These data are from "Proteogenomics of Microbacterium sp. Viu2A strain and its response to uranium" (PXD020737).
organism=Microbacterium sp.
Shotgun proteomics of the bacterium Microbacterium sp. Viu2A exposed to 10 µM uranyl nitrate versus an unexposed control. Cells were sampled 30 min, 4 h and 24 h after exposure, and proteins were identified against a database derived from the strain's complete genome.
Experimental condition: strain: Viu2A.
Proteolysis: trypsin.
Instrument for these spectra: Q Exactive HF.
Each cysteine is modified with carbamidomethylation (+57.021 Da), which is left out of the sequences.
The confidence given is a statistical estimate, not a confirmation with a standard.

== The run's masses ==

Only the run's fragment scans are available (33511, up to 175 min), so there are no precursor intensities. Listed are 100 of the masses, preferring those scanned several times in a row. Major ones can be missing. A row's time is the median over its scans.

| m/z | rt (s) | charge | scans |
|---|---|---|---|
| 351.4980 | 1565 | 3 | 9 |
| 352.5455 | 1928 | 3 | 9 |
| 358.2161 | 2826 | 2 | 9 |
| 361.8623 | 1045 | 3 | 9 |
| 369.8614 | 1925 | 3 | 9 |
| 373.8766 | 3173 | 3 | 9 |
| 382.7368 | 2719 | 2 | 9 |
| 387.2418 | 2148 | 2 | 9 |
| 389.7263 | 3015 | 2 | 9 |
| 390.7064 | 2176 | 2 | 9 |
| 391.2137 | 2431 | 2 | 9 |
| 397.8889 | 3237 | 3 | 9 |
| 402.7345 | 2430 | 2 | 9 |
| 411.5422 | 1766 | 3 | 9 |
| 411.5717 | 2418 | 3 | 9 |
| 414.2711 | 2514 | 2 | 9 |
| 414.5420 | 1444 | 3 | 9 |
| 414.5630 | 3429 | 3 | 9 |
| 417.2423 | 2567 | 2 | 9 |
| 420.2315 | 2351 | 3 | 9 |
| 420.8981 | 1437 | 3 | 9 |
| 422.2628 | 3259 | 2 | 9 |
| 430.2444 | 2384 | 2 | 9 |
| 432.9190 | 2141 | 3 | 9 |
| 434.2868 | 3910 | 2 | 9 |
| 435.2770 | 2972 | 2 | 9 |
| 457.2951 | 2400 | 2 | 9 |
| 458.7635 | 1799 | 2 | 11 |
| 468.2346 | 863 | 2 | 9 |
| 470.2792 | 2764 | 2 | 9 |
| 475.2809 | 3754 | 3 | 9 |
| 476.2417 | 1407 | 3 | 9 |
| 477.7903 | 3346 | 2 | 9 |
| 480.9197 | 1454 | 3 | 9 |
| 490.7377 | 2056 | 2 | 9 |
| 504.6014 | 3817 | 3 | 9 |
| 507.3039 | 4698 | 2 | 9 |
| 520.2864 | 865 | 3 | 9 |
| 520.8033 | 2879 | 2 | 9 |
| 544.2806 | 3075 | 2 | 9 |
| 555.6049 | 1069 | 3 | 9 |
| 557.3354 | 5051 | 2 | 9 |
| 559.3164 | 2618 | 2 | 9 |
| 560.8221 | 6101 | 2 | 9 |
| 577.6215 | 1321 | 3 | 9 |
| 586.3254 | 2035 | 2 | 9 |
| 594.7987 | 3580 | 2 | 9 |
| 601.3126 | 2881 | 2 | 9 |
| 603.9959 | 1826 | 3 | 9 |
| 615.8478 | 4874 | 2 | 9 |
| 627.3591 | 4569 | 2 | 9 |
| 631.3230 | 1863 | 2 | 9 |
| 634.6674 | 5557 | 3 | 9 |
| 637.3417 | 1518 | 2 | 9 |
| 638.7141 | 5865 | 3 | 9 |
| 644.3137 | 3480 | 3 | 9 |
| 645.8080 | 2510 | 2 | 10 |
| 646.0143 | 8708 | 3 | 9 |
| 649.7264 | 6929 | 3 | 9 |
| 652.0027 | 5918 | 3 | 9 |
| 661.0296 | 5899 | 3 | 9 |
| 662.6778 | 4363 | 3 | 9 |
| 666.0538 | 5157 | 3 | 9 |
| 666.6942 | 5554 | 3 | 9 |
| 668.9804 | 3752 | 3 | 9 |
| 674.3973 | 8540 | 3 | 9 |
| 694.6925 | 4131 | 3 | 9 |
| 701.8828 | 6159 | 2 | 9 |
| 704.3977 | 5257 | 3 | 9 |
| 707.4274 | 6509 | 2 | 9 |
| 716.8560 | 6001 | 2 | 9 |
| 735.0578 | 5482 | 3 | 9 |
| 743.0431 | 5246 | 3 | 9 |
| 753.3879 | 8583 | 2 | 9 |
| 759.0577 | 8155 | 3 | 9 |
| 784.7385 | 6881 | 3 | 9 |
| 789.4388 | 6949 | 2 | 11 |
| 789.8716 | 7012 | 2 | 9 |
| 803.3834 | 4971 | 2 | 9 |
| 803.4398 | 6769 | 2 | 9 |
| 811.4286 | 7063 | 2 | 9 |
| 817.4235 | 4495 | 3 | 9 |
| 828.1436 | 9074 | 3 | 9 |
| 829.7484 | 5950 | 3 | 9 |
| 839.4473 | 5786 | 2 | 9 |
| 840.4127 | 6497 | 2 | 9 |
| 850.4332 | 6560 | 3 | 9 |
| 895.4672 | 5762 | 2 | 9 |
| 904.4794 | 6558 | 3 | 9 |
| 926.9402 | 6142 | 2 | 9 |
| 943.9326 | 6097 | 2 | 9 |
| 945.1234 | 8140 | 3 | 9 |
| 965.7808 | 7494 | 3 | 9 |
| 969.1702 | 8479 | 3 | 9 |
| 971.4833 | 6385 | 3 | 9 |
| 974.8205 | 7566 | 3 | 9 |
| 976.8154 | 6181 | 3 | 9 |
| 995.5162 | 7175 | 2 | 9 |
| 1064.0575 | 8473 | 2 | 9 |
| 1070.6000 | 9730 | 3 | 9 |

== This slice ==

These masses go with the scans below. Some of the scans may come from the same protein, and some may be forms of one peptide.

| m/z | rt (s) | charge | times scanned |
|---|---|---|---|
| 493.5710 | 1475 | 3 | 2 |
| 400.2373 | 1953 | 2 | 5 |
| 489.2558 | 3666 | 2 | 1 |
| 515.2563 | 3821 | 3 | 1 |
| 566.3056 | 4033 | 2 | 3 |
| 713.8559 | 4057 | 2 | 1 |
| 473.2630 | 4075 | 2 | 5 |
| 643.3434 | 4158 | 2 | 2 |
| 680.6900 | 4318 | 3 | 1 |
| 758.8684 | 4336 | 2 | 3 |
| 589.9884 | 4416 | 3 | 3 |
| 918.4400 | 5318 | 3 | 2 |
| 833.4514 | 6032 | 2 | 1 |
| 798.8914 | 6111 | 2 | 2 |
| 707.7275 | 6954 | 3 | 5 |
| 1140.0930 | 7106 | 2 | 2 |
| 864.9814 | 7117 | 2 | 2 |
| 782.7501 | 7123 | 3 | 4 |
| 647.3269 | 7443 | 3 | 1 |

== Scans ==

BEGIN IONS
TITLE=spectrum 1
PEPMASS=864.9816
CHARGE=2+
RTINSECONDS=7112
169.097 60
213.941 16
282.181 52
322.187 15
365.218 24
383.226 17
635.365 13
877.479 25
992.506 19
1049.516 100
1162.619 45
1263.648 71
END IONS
Proposed peptide: IAPALTIGDIELAEFR
Confidence: probable
From: Acetylornithine transaminase (F6W70_15670, A0AAD3X1Z7, Microbacterium maritypicum)
Ions assigned: 169.097 int. AP; 282.181 b3; 322.187 y2; 383.226 int. PALT; 877.479 y7; 992.506 y8; 1049.516 y9; 1162.619 y10; 1263.648 y11

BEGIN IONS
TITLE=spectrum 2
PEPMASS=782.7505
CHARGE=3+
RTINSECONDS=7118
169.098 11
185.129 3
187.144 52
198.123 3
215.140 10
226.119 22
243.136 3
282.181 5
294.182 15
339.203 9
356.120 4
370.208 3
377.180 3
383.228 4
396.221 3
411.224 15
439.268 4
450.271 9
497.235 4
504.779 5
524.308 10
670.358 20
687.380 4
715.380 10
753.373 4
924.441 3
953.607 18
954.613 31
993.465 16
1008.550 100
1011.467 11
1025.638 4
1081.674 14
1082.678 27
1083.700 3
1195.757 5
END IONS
Proposed peptide: TIPALELNDGNSIPQLGYGVFK
Confidence: probable
From: 2,5-diketo-D-gluconic acid reductase (MLI01_06650, A0A4Y4B5M7, Microbacterium maritypicum)
Ions assigned: 169.098 int. PA; 185.129 int. AL; 187.144 a2; 198.123 int. PQ-CO; 215.140 b2; 226.119 int. PQ; 243.136 int. LE; 282.181 int. IPA; 294.182 y2; 339.203 int. IPQ; 377.180 int. GYGV; 383.228 b4; 396.221 int. PQLG; 411.224 int. PALE; 450.271 y4; 504.779 y9(2+); 524.308 int. PALEL; 670.358 y6; 1008.550 y9

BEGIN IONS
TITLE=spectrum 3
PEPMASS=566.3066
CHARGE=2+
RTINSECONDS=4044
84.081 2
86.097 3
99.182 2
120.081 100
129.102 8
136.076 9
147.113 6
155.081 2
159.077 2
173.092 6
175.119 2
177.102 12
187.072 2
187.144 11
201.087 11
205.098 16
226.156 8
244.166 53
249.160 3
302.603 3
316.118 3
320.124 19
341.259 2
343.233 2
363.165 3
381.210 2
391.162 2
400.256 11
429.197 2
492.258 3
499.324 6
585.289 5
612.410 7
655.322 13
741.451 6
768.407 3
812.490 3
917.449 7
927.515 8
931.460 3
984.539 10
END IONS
Proposed peptide: FGDAELVGVPK
Confidence: secure
From: Proline--tRNA ligase (NMQ05_10590, A0ACD4B1R3, Microbacterium maritypicum)
Ions assigned: 84.081 immonium K-NH3; 86.097 immonium L/I; 120.081 immonium F; 129.102 y1-H2O; 147.113 y1; 159.077 int. DA-CO; 173.092 int. AE-CO; 177.102 a2; 187.072 int. DA; 201.087 int. AE; 205.098 b2; 226.156 y2-H2O; 244.166 y2; 320.124 b3; 343.233 y3; 363.165 a4; 391.162 b4; 400.256 y4; 429.197 int. DAEL; 499.324 y5; 612.410 y6; 741.451 y7; 812.490 y8; 927.515 y9; 984.539 y10

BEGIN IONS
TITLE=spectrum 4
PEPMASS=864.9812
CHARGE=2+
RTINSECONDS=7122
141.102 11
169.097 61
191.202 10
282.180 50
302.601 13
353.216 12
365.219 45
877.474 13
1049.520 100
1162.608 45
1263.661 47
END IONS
The same precursor as scan 1 and at about the same time. The peaks in common include that scan's b3, y7, y9, y10 and y11.
Proposed peptide: IAPALTIGDIELAEFR
Confidence: probable
From: Acetylornithine transaminase (F6W70_15670, A0AAD3X1Z7, Microbacterium maritypicum)
Ions assigned: 141.102 int. AP-CO; 169.097 int. AP; 282.180 b3; 353.216 b4; 877.474 y7; 1049.520 y9; 1162.608 y10; 1263.661 y11

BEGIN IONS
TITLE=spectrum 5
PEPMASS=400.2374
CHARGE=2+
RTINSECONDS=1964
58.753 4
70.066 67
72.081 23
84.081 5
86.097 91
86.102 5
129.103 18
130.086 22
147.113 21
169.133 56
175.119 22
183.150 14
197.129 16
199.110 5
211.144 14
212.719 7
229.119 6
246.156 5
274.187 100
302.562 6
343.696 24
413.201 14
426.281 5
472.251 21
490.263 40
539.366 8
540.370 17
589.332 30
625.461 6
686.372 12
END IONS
Proposed peptide: LPVTDVR
Confidence: secure
From: Exodeoxyribonuclease III (PWF71_15720, A0AAJ5VAL3, Microbacterium maritypicum)
Ions assigned: 70.066 immonium P; 72.081 immonium V; 86.097 immonium L/I; 169.133 int. PV-CO; 175.119 y1; 183.150 a2; 197.129 int. PV; 211.144 b2; 274.187 y2; 343.696 y6(2+); 413.201 int. PVTD; 472.251 y4-H2O; 490.263 y4; 589.332 y5

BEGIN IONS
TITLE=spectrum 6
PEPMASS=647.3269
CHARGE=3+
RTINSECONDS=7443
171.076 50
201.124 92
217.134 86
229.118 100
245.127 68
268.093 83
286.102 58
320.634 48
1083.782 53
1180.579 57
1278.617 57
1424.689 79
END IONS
Proposed peptide: IDTSVPFFDHMLTAFAK
Confidence: uncertain
From: Imidazoleglycerol-phosphate dehydratase (hisB, A0AAD3ZYS2, Microbacterium maritypicum), if the peptide is right
Ions assigned: 201.124 a2; 229.118 b2; 1180.579 y10; 1424.689 y12

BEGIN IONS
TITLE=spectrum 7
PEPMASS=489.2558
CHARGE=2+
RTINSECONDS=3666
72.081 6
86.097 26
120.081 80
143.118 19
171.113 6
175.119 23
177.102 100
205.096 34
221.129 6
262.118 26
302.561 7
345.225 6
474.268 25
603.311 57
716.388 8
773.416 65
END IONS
Proposed peptide: GFGLEEAVR
Confidence: secure
From: ROK family protein (F6W70_01065, A0AAD3X4N7, Microbacterium maritypicum)
Ions assigned: 72.081 immonium V; 86.097 immonium L/I; 120.081 immonium F; 143.118 int. GL-CO; 171.113 int. GL; 175.119 y1; 177.102 a2; 205.096 b2; 262.118 b3; 345.225 y3; 474.268 y4; 603.311 y5; 716.388 y6; 773.416 y7

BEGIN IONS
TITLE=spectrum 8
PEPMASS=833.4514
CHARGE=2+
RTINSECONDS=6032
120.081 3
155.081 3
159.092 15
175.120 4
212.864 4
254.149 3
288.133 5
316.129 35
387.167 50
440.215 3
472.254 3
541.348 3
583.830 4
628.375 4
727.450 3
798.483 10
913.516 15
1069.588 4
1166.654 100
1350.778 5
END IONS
Proposed peptide: WEALPGVDAVSPGVLR
Confidence: secure
From: CYTH domain-containing protein (NMQ05_07030, A0ACD4BA44, Microbacterium maritypicum)
Ions assigned: 155.081 int. PG; 159.092 immonium W; 175.120 y1; 254.149 int. PGV; 288.133 a2; 316.129 b2; 387.167 b3; 440.215 int. PGVDA; 541.348 y5; 583.830 y12(2+); 628.375 y6; 727.450 y7; 798.483 y8; 913.516 y9; 1069.588 y11; 1166.654 y12; 1350.778 y14

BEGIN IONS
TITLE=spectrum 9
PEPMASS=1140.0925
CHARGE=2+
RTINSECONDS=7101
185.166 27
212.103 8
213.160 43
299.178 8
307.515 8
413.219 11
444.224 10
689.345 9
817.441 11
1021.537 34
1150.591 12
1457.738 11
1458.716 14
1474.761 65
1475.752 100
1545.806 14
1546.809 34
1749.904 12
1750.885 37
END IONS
Proposed peptide: VLMSVGFAPNIEGFGLENTGVK
Confidence: probable
From: Dihydrolipoyl dehydrogenase (lpdA, A0ACD4B9U1, Microbacterium maritypicum)
Ions assigned: 185.166 a2; 212.103 int. PN; 213.160 b2; 413.219 b4-H2O; 689.345 y13(2+); 817.441 y8; 1021.537 y10; 1150.591 y11; 1457.738 y14-NH3; 1474.761 y14; 1475.752 y14 isotope; 1545.806 y15; 1749.904 y17

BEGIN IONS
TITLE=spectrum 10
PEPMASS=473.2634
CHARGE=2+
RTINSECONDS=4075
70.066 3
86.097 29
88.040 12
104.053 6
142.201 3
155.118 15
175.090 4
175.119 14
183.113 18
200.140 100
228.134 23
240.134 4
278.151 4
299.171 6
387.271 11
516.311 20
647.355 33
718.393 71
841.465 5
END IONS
Proposed peptide: NLAMELVR
Confidence: secure
From: Class II fructose-bisphosphatase (glpX, A0ACD4B3B9, Microbacterium maritypicum)
Ions assigned: 86.097 immonium L/I; 104.053 immonium M; 175.119 y1; 200.140 a2; 228.134 b2; 299.171 b3; 387.271 y3; 516.311 y4; 647.355 y5; 718.393 y6

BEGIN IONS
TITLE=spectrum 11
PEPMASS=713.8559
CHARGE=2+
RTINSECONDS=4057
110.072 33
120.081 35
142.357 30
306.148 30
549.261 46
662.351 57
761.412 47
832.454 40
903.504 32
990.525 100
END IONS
Proposed peptide: FGTMSAAVIASESR
Confidence: secure
From: Orotidine-5'-phosphate decarboxylase (pyrF, A0AAJ5VE74, Microbacterium maritypicum)
Ions assigned: 120.081 immonium F; 306.148 b3; 549.261 y5; 662.351 y6; 761.412 y7; 832.454 y8; 903.504 y9; 990.525 y10

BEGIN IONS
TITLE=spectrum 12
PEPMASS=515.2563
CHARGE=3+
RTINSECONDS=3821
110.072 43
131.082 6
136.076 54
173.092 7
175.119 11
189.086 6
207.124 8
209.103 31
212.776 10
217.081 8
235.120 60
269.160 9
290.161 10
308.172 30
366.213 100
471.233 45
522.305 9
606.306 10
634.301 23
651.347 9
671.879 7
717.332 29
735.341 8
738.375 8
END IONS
Proposed peptide: HAVYYTASEGVPHL
Confidence: secure
From: 1,2-phenylacetyl-CoA epoxidase subunit B (paaB, A0ACD4B9L8, Microbacterium maritypicum)
Ions assigned: 110.072 immonium H; 136.076 immonium Y; 173.092 int. TA; 189.086 int. SE-CO; 207.124 int. PH-CO; 209.103 b2; 217.081 int. SE; 235.120 int. PH; 269.160 y2; 290.161 b3-H2O; 308.172 b3; 366.213 y3; 471.233 b4; 522.305 y5; 606.306 a5; 634.301 b5; 651.347 y6; 717.332 b6-H2O; 735.341 b6; 738.375 y7

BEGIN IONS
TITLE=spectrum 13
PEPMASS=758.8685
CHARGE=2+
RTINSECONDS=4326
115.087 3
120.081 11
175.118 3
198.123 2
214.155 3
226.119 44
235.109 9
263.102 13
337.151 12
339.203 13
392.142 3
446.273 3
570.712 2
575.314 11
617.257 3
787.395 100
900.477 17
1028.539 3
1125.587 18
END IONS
Proposed peptide: none found

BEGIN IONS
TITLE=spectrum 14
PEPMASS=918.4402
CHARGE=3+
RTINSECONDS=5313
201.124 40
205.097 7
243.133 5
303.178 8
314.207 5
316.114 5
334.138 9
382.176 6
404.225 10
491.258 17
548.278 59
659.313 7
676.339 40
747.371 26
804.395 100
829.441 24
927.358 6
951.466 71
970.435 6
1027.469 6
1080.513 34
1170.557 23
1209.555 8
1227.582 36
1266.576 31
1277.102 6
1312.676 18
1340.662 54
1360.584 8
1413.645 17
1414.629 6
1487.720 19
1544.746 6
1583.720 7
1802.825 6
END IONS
Proposed peptide: SILETERPEDGIFGEEFGAQGSTQR
Confidence: secure
From: Histidinol-phosphatase (F6W70_07110, A0AAD3ZZW1, Microbacterium maritypicum)
Ions assigned: 201.124 b2; 205.097 int. FG; 243.133 int. LE; 303.178 y2; 314.207 b3; 316.114 int. GEE; 334.138 int. FGE; 404.225 y3; 491.258 y4; 548.278 y5; 659.313 y6-NH3; 676.339 y6; 747.371 y7; 804.395 y8; 829.441 b7; 951.466 y9; 1080.513 y10; 1170.557 b10; 1209.555 y11; 1227.582 b11; 1266.576 y12; 1277.102 y23(2+); 1312.676 a12; 1340.662 b12; 1413.645 y13; 1487.720 b13; 1544.746 b14; 1583.720 y15; 1802.825 b16

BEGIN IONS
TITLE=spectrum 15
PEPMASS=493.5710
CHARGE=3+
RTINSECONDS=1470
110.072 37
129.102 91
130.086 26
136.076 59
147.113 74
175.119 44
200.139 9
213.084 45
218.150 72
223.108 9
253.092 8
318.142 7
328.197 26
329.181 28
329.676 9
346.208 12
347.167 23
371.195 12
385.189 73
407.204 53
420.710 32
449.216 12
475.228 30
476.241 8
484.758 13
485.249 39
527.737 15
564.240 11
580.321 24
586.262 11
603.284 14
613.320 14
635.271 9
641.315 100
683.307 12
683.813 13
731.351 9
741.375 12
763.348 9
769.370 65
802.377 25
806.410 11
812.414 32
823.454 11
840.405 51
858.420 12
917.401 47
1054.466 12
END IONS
Proposed peptide: IPDVHDAQQQGDR
Confidence: secure
From: ABC transporter ATP-binding protein (F6W70_16185, A0AAD3ZX76, Microbacterium maritypicum)
Ions assigned: 110.072 immonium H; 175.119 y1; 347.167 y3; 449.216 int. PDVH; 475.228 y4; 527.737 y9(2+); 564.240 int. PDVHD; 586.262 y5-NH3; 603.284 y5; 683.307 y12(2+); 683.813 y12(2+) isotope; 731.351 y6; 802.377 y7; 858.420 b8-H2O; 917.401 y8; 1054.466 y9

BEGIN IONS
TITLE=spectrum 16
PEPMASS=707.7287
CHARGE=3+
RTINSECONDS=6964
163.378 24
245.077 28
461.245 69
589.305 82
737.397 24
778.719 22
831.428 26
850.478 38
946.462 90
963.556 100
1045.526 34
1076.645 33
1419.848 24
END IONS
Proposed peptide: SLSLAHGALLIVDEIQTGAGR
Confidence: probable
From: Acetylornithine transaminase (F6W70_15670, A0AAD3X1Z7, Microbacterium maritypicum)
Ions assigned: 245.077 int. DE; 461.245 y5; 589.305 y6; 737.397 b8; 831.428 y8; 850.478 b9; 946.462 y9; 963.556 b10; 1045.526 y10; 1076.645 b11

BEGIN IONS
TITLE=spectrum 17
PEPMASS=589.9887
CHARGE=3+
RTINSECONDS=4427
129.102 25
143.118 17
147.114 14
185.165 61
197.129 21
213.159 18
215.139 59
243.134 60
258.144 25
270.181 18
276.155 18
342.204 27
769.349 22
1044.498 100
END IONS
Proposed peptide: ELVIVGIPGDREVDEK
Confidence: probable
From: Proline--tRNA ligase (NMQ05_10590, A0ACD4B1R3, Microbacterium maritypicum)
Ions assigned: 129.102 y1-H2O; 147.114 y1; 185.165 int. LV-CO; 213.159 int. LV; 215.139 a2; 243.134 b2; 258.144 y2-H2O; 270.181 int. IVG; 276.155 y2; 342.204 b3; 1044.498 y9

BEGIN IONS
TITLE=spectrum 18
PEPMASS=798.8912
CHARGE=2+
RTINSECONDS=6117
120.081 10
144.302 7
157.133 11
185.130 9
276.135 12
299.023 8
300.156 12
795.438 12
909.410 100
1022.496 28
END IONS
Proposed peptide: IADFQLPYMDEVR
Confidence: probable
From: Flagellar biosynthesis protein (F6W70_08915, A0AAD4A0D7, Microbacterium maritypicum)
Ions assigned: 120.081 immonium F; 157.133 a2; 185.130 b2; 276.135 int. FQ; 300.156 b3; 909.410 y7; 1022.496 y8

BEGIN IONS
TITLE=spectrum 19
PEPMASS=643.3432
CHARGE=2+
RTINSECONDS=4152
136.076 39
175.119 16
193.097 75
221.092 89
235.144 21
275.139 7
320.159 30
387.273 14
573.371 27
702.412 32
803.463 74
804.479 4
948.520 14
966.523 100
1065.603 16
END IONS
Proposed peptide: GYVYTESVVLR
Confidence: secure
From: Class II fructose-bisphosphatase (glpX, A0ACD4B3B9, Microbacterium maritypicum)
Ions assigned: 136.076 immonium Y; 175.119 y1; 193.097 a2; 221.092 b2; 320.159 b3; 387.273 y3; 573.371 y5; 702.412 y6; 803.463 y7; 948.520 y8-H2O; 966.523 y8; 1065.603 y9

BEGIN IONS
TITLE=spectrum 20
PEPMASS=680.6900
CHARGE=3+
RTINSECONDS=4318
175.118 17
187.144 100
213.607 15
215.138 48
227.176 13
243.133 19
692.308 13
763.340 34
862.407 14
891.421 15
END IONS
Proposed peptide: TIILVSHSAQQVAELCDR
Confidence: probable
From: ABC transporter ATP-binding protein (PWF71_10755, A0AAJ5SHY4, Microbacterium maritypicum)
Ions assigned: 175.118 y1; 187.144 a2; 215.138 b2; 227.176 int. II; 243.133 int. EL; 692.308 y5; 763.340 y6; 862.407 y7

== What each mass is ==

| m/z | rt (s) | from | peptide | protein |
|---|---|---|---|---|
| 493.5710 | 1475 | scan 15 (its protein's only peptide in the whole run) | IPDVHDAQQQGDR | ABC transporter ATP-binding protein (A0AAD3ZX76) (rests on one peptide) |
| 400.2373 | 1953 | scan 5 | LPVTDVR | Exodeoxyribonuclease III (A0AAJ5VAL3) |
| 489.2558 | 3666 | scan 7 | GFGLEEAVR | ROK family protein (A0AAD3X4N7) |
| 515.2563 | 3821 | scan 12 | HAVYYTASEGVPHL | paaB |
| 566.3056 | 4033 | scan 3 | FGDAELVGVPK | Proline--tRNA ligase (A0ACD4B1R3) |
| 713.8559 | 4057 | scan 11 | FGTMSAAVIASESR | pyrF |
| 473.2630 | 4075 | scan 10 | NLAMELVR | glpX |
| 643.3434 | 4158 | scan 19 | GYVYTESVVLR | glpX |
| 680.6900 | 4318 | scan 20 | TIILVSHSAQQVAELCDR | ABC transporter ATP-binding protein (A0AAJ5SHY4) |
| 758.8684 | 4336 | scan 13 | unassigned | - |
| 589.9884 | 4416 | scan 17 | ELVIVGIPGDREVDEK | Proline--tRNA ligase (A0ACD4B1R3) |
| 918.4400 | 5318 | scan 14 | SILETERPEDGIFGEEFGAQGSTQR | Histidinol-phosphatase (A0AAD3ZZW1) |
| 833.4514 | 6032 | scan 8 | WEALPGVDAVSPGVLR | CYTH domain-containing protein (A0ACD4BA44) |
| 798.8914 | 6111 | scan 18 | IADFQLPYMDEVR | Flagellar biosynthesis protein (A0AAD4A0D7) |
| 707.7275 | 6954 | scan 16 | SLSLAHGALLIVDEIQTGAGR | Acetylornithine transaminase (A0AAD3X1Z7) |
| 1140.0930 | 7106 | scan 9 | VLMSVGFAPNIEGFGLENTGVK | lpdA |
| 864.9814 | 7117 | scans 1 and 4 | IAPALTIGDIELAEFR | Acetylornithine transaminase (A0AAD3X1Z7) |
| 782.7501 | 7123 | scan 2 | TIPALELNDGNSIPQLGYGVFK | 2,5-diketo-D-gluconic acid reductase (A0A4Y4B5M7) |
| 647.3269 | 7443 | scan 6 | IDTSVPFFDHMLTAFAK (uncertain) | hisB, if the peptide is right |

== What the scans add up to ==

- Scans 1, 4 and 16: 2 peptides of Acetylornithine transaminase (F6W70_15670, A0AAD3X1Z7, Microbacterium maritypicum). These scans cover residues 207-227 and 366-381 of its 401 residues.
- Scans 3 and 17: 2 peptides of Proline--tRNA ligase (NMQ05_10590, A0ACD4B1R3, Microbacterium maritypicum). These scans cover residues 300-315 and 537-547 of its 585 residues.
- Scans 10 and 19: 2 peptides of Class II fructose-bisphosphatase (glpX, A0ACD4B3B9, Microbacterium maritypicum). These scans cover residues 16-23 and 299-309 of its 328 residues.